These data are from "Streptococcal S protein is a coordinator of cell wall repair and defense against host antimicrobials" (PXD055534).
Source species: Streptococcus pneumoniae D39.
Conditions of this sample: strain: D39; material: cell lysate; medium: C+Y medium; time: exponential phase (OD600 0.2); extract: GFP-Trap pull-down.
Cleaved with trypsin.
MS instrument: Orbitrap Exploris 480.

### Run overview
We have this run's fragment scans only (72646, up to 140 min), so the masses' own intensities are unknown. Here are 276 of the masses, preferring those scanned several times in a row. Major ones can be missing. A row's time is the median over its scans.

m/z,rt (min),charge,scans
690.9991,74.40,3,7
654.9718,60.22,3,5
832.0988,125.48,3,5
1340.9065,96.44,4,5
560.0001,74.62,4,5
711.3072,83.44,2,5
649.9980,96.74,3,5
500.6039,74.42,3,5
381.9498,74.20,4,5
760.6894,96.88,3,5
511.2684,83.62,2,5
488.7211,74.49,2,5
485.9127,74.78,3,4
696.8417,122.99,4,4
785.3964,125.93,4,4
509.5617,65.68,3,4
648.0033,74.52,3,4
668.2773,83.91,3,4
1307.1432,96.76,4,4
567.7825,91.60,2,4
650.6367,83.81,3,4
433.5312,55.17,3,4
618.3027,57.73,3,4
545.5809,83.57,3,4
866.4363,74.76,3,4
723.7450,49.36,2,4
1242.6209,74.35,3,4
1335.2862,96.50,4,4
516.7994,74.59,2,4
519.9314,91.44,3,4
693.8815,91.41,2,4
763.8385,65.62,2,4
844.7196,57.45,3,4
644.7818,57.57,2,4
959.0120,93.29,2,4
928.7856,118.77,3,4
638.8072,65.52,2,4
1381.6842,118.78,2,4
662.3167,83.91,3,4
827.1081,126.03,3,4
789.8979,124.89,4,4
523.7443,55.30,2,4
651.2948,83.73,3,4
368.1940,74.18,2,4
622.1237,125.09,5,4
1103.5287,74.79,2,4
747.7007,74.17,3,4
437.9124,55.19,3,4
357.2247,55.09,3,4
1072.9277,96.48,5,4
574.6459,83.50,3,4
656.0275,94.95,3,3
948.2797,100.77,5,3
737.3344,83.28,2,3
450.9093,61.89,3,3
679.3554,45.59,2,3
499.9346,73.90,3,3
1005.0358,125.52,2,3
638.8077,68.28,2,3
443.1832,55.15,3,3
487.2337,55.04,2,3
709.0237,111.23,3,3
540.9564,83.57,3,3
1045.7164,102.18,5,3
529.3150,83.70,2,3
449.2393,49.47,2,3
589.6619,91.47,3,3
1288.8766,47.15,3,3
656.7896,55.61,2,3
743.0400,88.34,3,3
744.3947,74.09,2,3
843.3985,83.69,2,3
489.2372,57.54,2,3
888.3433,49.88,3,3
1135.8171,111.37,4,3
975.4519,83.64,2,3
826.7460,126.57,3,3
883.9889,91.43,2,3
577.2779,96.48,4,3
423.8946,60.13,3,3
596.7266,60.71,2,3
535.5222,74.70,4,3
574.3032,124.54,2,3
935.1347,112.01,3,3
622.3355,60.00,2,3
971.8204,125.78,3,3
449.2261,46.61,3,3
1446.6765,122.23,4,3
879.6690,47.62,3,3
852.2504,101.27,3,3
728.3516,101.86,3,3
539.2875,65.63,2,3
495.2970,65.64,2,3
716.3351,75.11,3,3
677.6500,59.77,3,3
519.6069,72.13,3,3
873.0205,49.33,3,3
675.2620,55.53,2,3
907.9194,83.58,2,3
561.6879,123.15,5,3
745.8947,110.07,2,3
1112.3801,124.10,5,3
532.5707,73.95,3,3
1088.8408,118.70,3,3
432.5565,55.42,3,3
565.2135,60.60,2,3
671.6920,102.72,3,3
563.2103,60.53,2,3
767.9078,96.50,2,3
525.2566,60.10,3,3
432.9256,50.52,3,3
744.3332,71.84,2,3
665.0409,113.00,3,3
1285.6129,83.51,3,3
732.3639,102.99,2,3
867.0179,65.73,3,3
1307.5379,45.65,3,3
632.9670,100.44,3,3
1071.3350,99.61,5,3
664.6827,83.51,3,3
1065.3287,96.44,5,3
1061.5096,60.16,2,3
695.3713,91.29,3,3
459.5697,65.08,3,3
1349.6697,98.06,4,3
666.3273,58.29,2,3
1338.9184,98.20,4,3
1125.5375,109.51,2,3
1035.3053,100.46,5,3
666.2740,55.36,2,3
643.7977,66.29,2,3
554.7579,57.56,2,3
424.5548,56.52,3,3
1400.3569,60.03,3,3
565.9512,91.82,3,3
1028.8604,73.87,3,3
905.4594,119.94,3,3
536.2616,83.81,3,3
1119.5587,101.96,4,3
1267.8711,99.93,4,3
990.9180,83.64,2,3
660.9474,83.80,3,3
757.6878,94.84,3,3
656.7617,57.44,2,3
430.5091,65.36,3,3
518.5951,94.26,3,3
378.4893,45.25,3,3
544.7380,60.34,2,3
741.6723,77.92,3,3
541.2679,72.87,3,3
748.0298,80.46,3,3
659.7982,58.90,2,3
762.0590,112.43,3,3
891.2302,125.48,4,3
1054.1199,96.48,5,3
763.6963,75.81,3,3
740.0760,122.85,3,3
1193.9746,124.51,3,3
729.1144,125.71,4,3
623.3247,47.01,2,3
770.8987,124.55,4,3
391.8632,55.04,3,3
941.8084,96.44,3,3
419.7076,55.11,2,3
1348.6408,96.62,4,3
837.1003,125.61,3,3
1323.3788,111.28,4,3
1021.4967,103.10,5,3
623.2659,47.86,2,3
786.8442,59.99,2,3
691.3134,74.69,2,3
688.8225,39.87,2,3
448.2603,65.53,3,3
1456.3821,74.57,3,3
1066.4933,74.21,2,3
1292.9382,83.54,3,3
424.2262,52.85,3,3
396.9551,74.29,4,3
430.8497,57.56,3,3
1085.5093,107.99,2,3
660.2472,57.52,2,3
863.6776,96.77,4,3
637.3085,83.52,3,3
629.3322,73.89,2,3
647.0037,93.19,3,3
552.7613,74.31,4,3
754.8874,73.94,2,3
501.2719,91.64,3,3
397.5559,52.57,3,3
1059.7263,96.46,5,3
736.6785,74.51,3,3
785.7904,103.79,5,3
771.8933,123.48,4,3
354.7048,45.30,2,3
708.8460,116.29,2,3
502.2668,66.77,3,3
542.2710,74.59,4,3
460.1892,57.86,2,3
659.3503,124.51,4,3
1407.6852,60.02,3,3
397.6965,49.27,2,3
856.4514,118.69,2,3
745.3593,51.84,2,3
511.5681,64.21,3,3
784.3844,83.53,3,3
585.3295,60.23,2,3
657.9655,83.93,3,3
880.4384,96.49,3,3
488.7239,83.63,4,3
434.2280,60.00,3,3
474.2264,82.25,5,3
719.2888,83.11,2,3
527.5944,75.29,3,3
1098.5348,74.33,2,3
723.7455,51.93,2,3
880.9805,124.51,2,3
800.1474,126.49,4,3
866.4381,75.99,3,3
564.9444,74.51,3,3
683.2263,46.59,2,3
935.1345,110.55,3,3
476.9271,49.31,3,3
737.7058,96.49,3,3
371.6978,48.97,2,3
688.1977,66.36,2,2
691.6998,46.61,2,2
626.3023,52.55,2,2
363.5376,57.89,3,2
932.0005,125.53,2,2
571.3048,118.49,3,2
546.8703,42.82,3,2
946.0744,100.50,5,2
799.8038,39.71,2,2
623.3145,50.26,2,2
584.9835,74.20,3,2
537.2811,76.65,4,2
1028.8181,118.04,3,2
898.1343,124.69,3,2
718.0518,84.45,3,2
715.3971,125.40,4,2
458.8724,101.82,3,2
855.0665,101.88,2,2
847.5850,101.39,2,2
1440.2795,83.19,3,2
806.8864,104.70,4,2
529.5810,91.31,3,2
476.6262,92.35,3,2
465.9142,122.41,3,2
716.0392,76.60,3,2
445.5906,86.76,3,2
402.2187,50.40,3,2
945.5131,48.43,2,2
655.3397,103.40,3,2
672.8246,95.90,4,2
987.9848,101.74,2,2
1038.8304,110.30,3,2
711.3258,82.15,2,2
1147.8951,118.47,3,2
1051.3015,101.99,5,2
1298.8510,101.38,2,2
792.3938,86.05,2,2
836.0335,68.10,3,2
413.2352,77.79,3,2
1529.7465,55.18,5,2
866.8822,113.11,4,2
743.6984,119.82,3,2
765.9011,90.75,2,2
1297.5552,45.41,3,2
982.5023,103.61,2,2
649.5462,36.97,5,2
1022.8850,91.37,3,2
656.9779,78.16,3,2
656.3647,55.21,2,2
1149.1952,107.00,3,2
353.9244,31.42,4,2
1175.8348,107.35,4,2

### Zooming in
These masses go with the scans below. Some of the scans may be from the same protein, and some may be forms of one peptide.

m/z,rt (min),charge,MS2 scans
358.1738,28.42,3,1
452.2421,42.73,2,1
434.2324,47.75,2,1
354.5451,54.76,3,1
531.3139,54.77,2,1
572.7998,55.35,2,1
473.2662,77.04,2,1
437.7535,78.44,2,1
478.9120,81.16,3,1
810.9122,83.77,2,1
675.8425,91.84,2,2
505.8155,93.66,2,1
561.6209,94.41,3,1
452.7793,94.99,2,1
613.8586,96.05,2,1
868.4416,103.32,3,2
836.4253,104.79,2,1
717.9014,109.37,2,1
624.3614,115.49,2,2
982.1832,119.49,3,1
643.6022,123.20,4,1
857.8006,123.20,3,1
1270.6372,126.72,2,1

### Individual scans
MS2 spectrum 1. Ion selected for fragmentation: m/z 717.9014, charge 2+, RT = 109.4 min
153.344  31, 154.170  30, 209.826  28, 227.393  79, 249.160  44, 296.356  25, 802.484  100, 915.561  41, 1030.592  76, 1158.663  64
Top candidate: IYQDITSVINLR, 90%
Ions assigned:
m/z 802.484: y7
m/z 915.561: y8
m/z 1030.592: y9
m/z 1158.663: y10
m/z 249.160: a2

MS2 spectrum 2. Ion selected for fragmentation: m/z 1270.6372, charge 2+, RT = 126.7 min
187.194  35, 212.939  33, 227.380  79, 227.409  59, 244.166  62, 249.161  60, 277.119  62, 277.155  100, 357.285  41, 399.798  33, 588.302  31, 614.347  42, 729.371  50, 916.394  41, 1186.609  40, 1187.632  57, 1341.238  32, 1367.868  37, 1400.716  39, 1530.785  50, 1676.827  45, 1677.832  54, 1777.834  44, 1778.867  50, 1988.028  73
Top candidate: LYFEPLTFEDVMNVIDLEQPK, 90%
Ions assigned:
m/z 244.166: y2
m/z 614.347: y5
m/z 729.371: y6
m/z 1186.609: y10
m/z 1400.716: y12
m/z 1676.827: y14
m/z 1777.834: y15
m/z 1988.028: y17
m/z 277.155: b2
m/z 249.161: a2
m/z 277.119: int(FE)
m/z 588.302: int(PLTFE)
m/z 1677.832: y14 M+1

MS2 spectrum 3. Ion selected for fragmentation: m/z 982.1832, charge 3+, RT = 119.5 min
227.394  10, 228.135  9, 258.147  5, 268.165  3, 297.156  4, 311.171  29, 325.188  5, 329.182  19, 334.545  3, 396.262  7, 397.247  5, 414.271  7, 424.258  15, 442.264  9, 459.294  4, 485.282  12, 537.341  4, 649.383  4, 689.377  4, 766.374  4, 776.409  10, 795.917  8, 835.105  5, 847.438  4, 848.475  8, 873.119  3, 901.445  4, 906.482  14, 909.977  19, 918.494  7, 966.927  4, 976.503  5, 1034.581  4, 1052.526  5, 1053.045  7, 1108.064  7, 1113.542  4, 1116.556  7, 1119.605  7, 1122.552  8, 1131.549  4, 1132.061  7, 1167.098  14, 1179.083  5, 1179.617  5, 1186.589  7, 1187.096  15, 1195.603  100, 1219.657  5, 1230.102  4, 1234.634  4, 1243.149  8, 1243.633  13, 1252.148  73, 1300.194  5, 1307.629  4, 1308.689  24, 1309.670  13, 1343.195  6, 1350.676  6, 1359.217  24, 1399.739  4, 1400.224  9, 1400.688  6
Top candidate: AGVTILGTQVADLDRAEDRDLFEQALK, 99%
Ions assigned:
m/z 459.294: y4
m/z 848.475: y7
m/z 1119.605: y9
m/z 1234.634: y10
m/z 795.917: y13++
m/z 909.977: y15++
m/z 1052.526: y18++
m/z 1116.556: y19++
m/z 1167.098: y20++
m/z 1195.603: y21++
m/z 1252.148: y22++
m/z 1308.689: y23++
m/z 1359.217: y24++
m/z 906.482: y24+++
m/z 228.135: b3
m/z 329.182: b4
m/z 442.264: b5
m/z 1243.633: b23++
m/z 1343.195: b25++
m/z 1399.739: b26++
m/z 901.445: y15-NH3++
m/z 1108.064: y19-NH3++
m/z 1186.589: y21-H2O++
m/z 1187.096: y21-NH3++
m/z 1243.149: y22-H2O++
m/z 1300.194: y23-NH3++
m/z 1350.676: y24-NH3++
m/z 1400.224: y25-NH3++
m/z 311.171: b4-H2O
m/z 424.258: b5-H2O
m/z 537.341: b6-H2O
m/z 847.438: b17-NH3++
m/z 414.271: a5
m/z 976.503: parent-NH3+++
m/z 258.147: int(GVT)

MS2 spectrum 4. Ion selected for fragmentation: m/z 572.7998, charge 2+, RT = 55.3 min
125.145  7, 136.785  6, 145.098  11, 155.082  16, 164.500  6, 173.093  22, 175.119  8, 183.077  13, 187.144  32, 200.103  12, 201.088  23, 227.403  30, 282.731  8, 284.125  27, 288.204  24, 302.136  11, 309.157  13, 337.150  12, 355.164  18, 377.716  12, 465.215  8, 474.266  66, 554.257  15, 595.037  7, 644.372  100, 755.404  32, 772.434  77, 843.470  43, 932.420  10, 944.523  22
Top candidate: EATAQAVGELR, 99%
Ions assigned:
m/z 175.119: y1
m/z 288.204: y2
m/z 474.266: y4
m/z 644.372: y6
m/z 772.434: y7
m/z 843.470: y8
m/z 944.523: y9
m/z 201.088: b2
m/z 302.136: b3
m/z 755.404: y7-NH3
m/z 377.716: y7-H2O++
m/z 183.077: b2-H2O
m/z 284.125: b3-H2O
m/z 355.164: b4-H2O
m/z 554.257: b6-H2O
m/z 173.093: a2
m/z 200.103: int(AQ)

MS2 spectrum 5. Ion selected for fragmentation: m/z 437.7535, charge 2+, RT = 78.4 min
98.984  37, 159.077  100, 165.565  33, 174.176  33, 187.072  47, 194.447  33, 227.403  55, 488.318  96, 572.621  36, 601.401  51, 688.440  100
Top candidate: DASLSIIR, 90%
Ions assigned:
m/z 488.318: y4
m/z 601.401: y5
m/z 688.440: y6
m/z 187.072: b2
m/z 159.077: a2

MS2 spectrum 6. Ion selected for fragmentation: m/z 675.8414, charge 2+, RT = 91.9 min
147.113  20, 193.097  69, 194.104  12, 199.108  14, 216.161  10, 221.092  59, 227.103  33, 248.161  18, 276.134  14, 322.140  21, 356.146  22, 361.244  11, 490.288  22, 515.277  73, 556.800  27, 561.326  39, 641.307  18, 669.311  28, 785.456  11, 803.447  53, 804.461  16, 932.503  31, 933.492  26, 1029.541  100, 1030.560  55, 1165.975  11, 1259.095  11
Top candidate: GYTPEEIAELTK, 99%
Ions assigned:
m/z 147.113: y1
m/z 248.161: y2
m/z 361.244: y3
m/z 490.288: y4
m/z 561.326: y5
m/z 803.447: y7
m/z 932.503: y8
m/z 1029.541: y9
m/z 515.277: y9++
m/z 221.092: b2
m/z 322.140: b3
m/z 556.800: y10-H2O++
m/z 193.097: a2
m/z 199.108: int(TP)
m/z 227.103: int(PE)
m/z 356.146: int(PEE)
m/z 669.311: int(PEEIAE)

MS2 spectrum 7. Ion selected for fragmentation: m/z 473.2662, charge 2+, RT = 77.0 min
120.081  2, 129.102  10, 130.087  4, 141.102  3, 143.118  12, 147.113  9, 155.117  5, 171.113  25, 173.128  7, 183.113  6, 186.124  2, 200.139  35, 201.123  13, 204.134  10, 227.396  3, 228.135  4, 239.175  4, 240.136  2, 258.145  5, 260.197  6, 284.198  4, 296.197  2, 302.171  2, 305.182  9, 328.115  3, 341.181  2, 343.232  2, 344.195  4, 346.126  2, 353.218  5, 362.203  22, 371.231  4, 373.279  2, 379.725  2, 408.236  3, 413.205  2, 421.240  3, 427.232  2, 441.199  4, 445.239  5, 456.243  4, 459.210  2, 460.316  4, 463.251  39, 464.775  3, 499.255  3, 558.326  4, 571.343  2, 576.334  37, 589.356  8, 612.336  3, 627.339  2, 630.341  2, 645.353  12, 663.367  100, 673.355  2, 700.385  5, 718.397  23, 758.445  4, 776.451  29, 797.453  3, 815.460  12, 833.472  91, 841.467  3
Top candidate: NIEESLLK, 99%
Ions assigned:
m/z 147.113: y1
m/z 260.197: y2
m/z 373.279: y3
m/z 460.316: y4
m/z 589.356: y5
m/z 718.397: y6
m/z 228.135: b2
m/z 129.102: y1-H2O
m/z 130.087: y1-NH3
m/z 571.343: y5-H2O
m/z 700.385: y6-H2O
m/z 200.139: a2

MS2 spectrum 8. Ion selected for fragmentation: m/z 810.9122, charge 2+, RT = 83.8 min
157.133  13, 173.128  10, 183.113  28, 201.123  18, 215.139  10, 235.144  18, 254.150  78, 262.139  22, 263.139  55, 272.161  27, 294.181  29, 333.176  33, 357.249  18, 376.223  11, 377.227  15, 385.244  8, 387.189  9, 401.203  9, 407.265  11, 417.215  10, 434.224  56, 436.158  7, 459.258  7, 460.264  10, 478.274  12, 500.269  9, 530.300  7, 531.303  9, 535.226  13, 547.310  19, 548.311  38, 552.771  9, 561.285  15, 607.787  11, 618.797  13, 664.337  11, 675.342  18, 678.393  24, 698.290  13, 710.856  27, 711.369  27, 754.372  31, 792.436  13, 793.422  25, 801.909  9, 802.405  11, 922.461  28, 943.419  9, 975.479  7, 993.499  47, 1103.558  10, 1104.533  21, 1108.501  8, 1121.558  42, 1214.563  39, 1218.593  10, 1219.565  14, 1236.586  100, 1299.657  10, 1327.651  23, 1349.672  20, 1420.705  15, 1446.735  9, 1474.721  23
Top candidate: LSAIDQAEDRDLFK, 99%
Ions assigned:
m/z 294.181: y2
m/z 407.265: y3
m/z 678.393: y5
m/z 793.422: y6
m/z 922.461: y7
m/z 993.499: y8
m/z 1121.558: y9
m/z 561.285: y9++
m/z 1236.586: y10
m/z 618.797: y10++
m/z 1349.672: y11
m/z 675.342: y11++
m/z 1420.705: y12
m/z 710.856: y12++
m/z 754.372: y13++
m/z 201.123: b2
m/z 272.161: b3
m/z 385.244: b4
m/z 500.269: b5
m/z 1214.563: b11
m/z 607.787: b11++
m/z 1327.651: b12
m/z 1474.721: b13
m/z 975.479: y8-H2O
m/z 1103.558: y9-H2O
m/z 1104.533: y9-NH3
m/z 552.771: y9-NH3++
m/z 1219.565: y10-NH3
m/z 183.113: b2-H2O
m/z 254.150: b3-H2O
m/z 173.128: a2
m/z 357.249: a4
m/z 1299.657: a12
m/z 801.909: parent-H2O++
m/z 802.405: parent-NH3++
m/z 387.189: int(SAID)

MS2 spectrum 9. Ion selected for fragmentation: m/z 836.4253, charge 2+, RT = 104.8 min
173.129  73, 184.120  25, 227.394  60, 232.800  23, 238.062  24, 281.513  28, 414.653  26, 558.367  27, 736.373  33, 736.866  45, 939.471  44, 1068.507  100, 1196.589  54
Top candidate: SIAGFKEIEYEVMR, 90%
Ions assigned:
m/z 939.471: y7
m/z 1068.507: y8
m/z 1196.589: y9
m/z 736.373: y12++
m/z 173.129: a2

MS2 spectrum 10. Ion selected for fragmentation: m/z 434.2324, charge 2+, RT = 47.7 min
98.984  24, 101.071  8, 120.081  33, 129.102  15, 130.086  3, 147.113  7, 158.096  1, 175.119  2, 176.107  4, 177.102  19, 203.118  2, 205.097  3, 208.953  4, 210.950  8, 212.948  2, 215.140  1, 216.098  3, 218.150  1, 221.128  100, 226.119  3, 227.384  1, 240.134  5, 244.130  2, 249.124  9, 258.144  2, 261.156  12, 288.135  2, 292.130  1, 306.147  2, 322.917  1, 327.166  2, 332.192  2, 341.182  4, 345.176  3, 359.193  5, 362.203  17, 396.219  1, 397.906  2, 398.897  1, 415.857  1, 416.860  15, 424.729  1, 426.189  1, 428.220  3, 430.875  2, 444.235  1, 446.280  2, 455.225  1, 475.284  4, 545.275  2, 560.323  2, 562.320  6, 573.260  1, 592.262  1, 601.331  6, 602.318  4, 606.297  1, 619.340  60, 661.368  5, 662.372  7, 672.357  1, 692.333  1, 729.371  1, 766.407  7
Top candidate: TFGSITNK, 99%
Ions assigned:
m/z 147.113: y1
m/z 261.156: y2
m/z 362.203: y3
m/z 475.284: y4
m/z 562.320: y5
m/z 619.340: y6
m/z 766.407: y7
m/z 249.124: b2
m/z 306.147: b3
m/z 129.102: y1-H2O
m/z 130.086: y1-NH3
m/z 244.130: y2-NH3
m/z 345.176: y3-NH3
m/z 601.331: y6-H2O
m/z 602.318: y6-NH3
m/z 288.135: b3-H2O
m/z 221.128: a2
m/z 177.102: int(FG-CO)
m/z 205.097: int(FG)
m/z 215.140: int(IT)
m/z 216.098: int(TN)
m/z 240.134: int(GSI-H2O)
m/z 258.144: int(GSI)
m/z 292.130: int(FGS)
m/z 359.193: int(GSIT)
m/z 120.081: imm. F

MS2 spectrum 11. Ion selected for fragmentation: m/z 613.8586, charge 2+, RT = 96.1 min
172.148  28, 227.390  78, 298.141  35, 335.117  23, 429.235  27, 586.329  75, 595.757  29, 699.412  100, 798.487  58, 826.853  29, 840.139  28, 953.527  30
Top candidate: ESVLVLGSGPIR, 90%
Ions assigned:
m/z 586.329: y6
m/z 699.412: y7
m/z 798.487: y8
m/z 429.235: b4
m/z 298.141: b3-H2O

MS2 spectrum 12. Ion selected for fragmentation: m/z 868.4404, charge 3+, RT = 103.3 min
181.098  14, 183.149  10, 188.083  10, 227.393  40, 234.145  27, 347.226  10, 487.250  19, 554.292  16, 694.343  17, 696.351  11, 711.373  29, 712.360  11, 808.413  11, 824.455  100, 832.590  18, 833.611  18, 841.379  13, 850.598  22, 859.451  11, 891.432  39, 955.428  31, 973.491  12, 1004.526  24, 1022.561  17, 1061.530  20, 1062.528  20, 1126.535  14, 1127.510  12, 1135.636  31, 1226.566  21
Top candidate: KEGPDALLPTLGGQTGLNM(ox)AM(ox)ELSK, 90%
Ions assigned:
m/z 234.145: y2
m/z 347.226: y3
m/z 694.343: y6
m/z 841.379: y7
m/z 955.428: y8
m/z 1226.566: y11
m/z 711.373: b7
m/z 824.455: b8
m/z 1022.561: b10
m/z 1135.636: b11
m/z 1061.530: y10-CH4SO
m/z 1004.526: b10-H2O
m/z 554.292: int(PTLGGQ)
m/z 1062.528: y10-CH4SO M+1

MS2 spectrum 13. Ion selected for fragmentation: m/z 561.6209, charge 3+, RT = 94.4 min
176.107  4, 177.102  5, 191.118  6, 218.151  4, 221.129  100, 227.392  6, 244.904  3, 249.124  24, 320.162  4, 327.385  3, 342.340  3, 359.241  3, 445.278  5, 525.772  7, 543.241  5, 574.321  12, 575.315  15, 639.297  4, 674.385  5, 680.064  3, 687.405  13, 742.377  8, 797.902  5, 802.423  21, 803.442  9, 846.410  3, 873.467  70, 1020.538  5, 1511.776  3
Top candidate: AQDDRLFYVSEAIR, 90%
Ions assigned:
m/z 359.241: y3
m/z 575.315: y5
m/z 674.385: y6
m/z 742.377: y12++
m/z 846.410: b7
m/z 797.902: y13-NH3++

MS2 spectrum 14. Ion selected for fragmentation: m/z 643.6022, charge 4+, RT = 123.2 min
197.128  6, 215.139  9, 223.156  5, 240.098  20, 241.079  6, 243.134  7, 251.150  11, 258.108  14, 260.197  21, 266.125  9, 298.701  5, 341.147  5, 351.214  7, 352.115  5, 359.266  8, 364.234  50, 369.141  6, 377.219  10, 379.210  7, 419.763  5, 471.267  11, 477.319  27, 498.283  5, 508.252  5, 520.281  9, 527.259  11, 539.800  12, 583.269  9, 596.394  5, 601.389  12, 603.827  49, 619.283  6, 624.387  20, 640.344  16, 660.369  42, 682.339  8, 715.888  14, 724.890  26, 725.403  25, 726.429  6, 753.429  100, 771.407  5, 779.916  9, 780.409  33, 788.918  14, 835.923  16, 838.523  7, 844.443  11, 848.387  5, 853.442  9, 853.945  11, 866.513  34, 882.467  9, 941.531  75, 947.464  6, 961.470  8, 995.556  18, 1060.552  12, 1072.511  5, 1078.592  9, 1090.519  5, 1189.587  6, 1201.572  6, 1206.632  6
Top candidate: LLHIFEIEQELGAHPQDLEVLK, 99%
Ions assigned:
m/z 260.197: y2
m/z 359.266: y3
m/z 601.389: y5
m/z 941.531: y8
m/z 471.267: y8++
m/z 1078.592: y9
m/z 539.800: y9++
m/z 603.827: y11++
m/z 660.369: y12++
m/z 724.890: y13++
m/z 788.918: y14++
m/z 853.442: y15++
m/z 364.234: b3
m/z 477.319: b4
m/z 624.387: b5
m/z 753.429: b6
m/z 377.219: b6++
m/z 866.513: b7
m/z 995.556: b8
m/z 498.283: b8++
m/z 771.407: b20+++
m/z 715.888: y13-H2O++
m/z 779.916: y14-H2O++
m/z 780.409: y14-NH3++
m/z 844.443: y15-H2O++
m/z 596.394: a5
m/z 838.523: a7
m/z 215.139: int(EI-CO)
m/z 223.156: int(LH-CO)
m/z 240.098: int(EQ-H2O)
m/z 243.134: int(EI)
m/z 251.150: int(LH)
m/z 258.108: int(EQ)
m/z 266.125: int(GAH)
m/z 341.147: int(PQD)
m/z 379.210: int(LGAH)
m/z 527.259: int(HIFE)
m/z 583.269: int(PQDLE)
m/z 682.339: int(PQDLEV)
m/z 853.945: y15++ M+1

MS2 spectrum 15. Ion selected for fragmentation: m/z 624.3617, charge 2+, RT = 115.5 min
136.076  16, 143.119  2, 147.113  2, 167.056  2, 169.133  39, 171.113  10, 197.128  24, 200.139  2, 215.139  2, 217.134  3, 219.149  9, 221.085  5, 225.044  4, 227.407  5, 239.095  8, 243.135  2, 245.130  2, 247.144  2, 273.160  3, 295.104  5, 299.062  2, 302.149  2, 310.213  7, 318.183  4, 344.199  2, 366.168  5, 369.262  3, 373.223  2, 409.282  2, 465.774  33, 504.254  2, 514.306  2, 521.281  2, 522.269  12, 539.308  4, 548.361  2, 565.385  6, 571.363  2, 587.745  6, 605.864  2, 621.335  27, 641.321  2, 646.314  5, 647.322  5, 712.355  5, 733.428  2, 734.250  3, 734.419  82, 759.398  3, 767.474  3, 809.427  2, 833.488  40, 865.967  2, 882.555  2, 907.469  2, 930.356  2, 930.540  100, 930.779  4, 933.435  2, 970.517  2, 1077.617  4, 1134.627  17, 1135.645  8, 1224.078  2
Top candidate: IGFPVLVRPSY, 99%
Ions assigned:
m/z 366.168: y3
m/z 522.269: y4
m/z 621.335: y5
m/z 734.419: y6
m/z 833.488: y7
m/z 930.540: y8
m/z 465.774: y8++
m/z 1077.617: y9
m/z 539.308: y9++
m/z 1134.627: y10
m/z 171.113: b2
m/z 318.183: b3
m/z 514.306: b5
m/z 882.555: b8
m/z 504.254: y4-H2O
m/z 143.119: a2
m/z 169.133: int(PV-CO)
m/z 197.128: int(PV)
m/z 217.134: int(FP-CO)
m/z 245.130: int(FP)
m/z 302.149: int(GFP)
m/z 310.213: int(PVL)
m/z 344.199: int(FPV)
m/z 369.262: int(LVR)
m/z 409.282: int(PVLV)
m/z 565.385: int(PVLVR)
m/z 136.076: imm. Y

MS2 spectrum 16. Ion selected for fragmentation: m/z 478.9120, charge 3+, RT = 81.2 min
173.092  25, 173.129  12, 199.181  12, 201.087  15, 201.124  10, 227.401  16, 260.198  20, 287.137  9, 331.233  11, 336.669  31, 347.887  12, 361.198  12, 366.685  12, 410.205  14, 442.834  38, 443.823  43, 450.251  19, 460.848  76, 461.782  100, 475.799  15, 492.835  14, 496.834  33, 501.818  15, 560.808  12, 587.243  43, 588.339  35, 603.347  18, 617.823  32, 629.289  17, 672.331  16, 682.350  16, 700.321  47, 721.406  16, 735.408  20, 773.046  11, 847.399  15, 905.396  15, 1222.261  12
Top candidate: AEDRDLFEQALK, 99%
Ions assigned:
m/z 260.198: y2
m/z 331.233: y3
m/z 588.339: y5
m/z 735.408: y6
m/z 617.823: y10++
m/z 682.350: y11++
m/z 201.087: b2
m/z 587.243: b5
m/z 700.321: b6
m/z 847.399: b7
m/z 173.092: a2
m/z 672.331: a6

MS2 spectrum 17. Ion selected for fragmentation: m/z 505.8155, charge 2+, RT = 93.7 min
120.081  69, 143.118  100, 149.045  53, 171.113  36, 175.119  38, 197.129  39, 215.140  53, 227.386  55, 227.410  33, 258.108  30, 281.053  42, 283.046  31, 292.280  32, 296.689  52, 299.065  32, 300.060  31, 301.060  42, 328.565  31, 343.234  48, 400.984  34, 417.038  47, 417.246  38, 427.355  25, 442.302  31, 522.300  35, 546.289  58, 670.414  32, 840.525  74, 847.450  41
Top candidate: AVGLIDVPVK, 90%
Ions assigned:
m/z 343.234: y3
m/z 442.302: y4
m/z 670.414: y6
m/z 840.525: y8
m/z 171.113: b2
m/z 143.118: a2

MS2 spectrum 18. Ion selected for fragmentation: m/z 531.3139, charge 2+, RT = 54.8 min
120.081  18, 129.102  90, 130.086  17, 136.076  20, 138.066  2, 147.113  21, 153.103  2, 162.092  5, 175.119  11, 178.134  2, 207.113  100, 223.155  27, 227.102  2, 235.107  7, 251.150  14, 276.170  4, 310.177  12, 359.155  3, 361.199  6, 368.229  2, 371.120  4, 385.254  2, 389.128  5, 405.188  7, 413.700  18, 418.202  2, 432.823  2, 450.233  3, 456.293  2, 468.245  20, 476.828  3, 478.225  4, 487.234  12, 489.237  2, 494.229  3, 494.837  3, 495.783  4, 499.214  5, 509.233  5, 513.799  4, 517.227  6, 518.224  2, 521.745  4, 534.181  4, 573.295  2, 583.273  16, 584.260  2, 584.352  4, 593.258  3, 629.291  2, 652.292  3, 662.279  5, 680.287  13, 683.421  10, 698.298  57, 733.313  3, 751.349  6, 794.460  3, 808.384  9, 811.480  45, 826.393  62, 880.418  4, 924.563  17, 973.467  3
Top candidate: HIQVQAPIR, 99%
Ions assigned:
m/z 175.119: y1
m/z 385.254: y3
m/z 456.293: y4
m/z 584.352: y5
m/z 683.421: y6
m/z 811.480: y7
m/z 924.563: y8
m/z 251.150: b2
m/z 368.229: y3-NH3
m/z 794.460: y7-NH3
m/z 361.199: b3-H2O
m/z 223.155: a2

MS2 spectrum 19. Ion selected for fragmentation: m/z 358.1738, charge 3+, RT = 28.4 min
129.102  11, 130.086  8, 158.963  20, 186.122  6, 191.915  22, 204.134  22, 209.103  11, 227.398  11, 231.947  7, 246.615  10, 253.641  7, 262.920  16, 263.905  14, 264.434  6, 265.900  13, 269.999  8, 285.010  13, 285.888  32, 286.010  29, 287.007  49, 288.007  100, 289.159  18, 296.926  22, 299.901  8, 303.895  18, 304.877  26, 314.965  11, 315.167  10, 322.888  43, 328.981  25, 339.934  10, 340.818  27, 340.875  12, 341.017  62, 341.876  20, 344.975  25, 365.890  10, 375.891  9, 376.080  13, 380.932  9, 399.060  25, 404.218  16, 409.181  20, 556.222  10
Top candidate: AHAEM(ox)IAEGK, 75%
Ions assigned:
m/z 204.134: y2
m/z 404.218: y4
m/z 209.103: b2
m/z 409.181: b4
m/z 556.222: b5
m/z 129.102: y1-H2O
m/z 130.086: y1-NH3
m/z 186.122: y2-H2O
m/z 315.167: y3-H2O

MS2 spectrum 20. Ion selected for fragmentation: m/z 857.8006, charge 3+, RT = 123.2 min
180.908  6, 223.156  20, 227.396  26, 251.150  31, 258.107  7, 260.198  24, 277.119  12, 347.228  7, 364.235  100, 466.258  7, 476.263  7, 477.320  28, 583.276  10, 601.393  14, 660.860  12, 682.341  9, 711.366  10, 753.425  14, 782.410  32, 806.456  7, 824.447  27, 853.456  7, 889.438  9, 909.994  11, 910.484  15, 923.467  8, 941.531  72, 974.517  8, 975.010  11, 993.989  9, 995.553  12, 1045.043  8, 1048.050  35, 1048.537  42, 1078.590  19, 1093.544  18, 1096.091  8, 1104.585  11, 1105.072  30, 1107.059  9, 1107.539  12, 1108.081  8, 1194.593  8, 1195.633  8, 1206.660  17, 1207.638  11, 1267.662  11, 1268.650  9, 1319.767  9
The same neutral mass as scan 14, at another charge and at about the same time. The peaks in common include scan 14's b4, b6, b8, y2, y5, y8, y9 and y15++.
Top candidate: LLHIFEIEQELGAHPQDLEVLK, 99%
Ions assigned:
m/z 260.198: y2
m/z 601.393: y5
m/z 941.531: y8
m/z 1078.590: y9
m/z 1206.660: y11
m/z 853.456: y15++
m/z 909.994: y16++
m/z 974.517: y17++
m/z 1048.050: y18++
m/z 1104.585: y19++
m/z 782.410: y20+++
m/z 364.235: b3
m/z 477.320: b4
m/z 753.425: b6
m/z 995.553: b8
m/z 1107.059: b19++
m/z 223.156: int(LH-CO)
m/z 251.150: int(LH)
m/z 277.119: int(FE)
m/z 583.276: int(PQDLE)
m/z 682.341: int(PQDLEV)

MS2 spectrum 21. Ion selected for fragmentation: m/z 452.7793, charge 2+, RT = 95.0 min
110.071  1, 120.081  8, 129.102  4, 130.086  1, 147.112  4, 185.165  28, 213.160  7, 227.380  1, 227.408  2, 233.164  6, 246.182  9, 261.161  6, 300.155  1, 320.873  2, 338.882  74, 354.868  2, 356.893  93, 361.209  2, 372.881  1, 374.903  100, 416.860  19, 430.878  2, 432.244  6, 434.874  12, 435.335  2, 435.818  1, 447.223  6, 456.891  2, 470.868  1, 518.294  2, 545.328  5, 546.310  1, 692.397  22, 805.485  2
Top candidate: VIFLADVK, 99%
Ions assigned:
m/z 147.112: y1
m/z 246.182: y2
m/z 361.209: y3
m/z 432.244: y4
m/z 545.328: y5
m/z 692.397: y6
m/z 805.485: y7
m/z 213.160: b2
m/z 129.102: y1-H2O
m/z 130.086: y1-NH3
m/z 185.165: a2
m/z 300.155: int(LAD)
m/z 447.223: int(FLAD)
m/z 120.081: imm. F

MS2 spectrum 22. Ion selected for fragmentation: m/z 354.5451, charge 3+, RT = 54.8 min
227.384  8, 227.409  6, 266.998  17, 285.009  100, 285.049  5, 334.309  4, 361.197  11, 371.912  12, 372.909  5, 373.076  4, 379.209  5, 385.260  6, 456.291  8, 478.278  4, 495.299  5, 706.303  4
Top candidate: HIQVQAPIR, 99%
Ions assigned:
m/z 385.260: y3
m/z 456.291: y4
m/z 379.209: b3
m/z 478.278: b4
m/z 361.197: b3-H2O

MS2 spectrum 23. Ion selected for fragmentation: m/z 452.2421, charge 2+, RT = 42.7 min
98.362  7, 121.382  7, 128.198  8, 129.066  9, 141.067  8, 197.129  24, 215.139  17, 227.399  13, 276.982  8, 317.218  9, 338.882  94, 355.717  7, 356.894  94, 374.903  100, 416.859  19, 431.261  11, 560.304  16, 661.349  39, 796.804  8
Top candidate: EITENGLK, 95%
Ions assigned:
m/z 317.218: y3
m/z 431.261: y4
m/z 560.304: y5
m/z 661.349: y6
m/z 215.139: a2

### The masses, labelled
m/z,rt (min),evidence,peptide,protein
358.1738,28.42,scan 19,AHAEM(ox)IAEGK (uncertain),"rplI, if the peptide is right"
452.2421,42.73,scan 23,EITENGLK,carB
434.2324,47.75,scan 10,TFGSITNK,rplI
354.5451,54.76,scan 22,HIQVQAPIR,rplI
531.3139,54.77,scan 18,HIQVQAPIR,rplI
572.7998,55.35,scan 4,EATAQAVGELR,rplI
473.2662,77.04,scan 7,NIEESLLK,carB
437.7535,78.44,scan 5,DASLSIIR,carB
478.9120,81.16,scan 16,AEDRDLFEQALK,carB
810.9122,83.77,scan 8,LSAIDQAEDRDLFK,carB
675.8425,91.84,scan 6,GYTPEEIAELTK,carB
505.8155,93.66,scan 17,AVGLIDVPVK,rplI
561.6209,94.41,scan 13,AQDDRLFYVSEAIR,carB
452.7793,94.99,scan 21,VIFLADVK,rplI
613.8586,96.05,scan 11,ESVLVLGSGPIR,carB
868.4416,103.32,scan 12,KEGPDALLPTLGGQTGLNM(ox)AM(ox)ELSK,carB
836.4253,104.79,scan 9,SIAGFKEIEYEVMR,carB
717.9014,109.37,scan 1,IYQDITSVINLR,rplI
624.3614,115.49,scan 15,IGFPVLVRPSY,carB
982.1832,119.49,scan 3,AGVTILGTQVADLDRAEDRDLFEQALK,carB
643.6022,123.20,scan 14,LLHIFEIEQELGAHPQDLEVLK,carB
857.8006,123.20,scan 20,LLHIFEIEQELGAHPQDLEVLK,carB
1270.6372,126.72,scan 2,LYFEPLTFEDVMNVIDLEQPK,carB

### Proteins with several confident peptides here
- Scans 1, 4, 10, 17, 18, 21 and 22: 6 peptides of Large ribosomal subunit protein bL9 (rplI, Q04HX2). These scans cover residues 3-10, 38-48, 91-98 and 116-146 of its 150 residues. Scan 19 may belong here too.
- Scans 2, 3, 5, 6, 7, 8, 9, 11, 12, 13, 14, 15, 16, 20 and 23: 14 peptides of Carbamoyl phosphate synthase large chain (carB, Q04K48). These scans cover residues 80-104, 120-133, 190-197, 209-222, 266-273, 388-395, 427-440, 442-453, 462-483, 552-563, 608-628, 649-675 and 700-710 of its 1058 residues.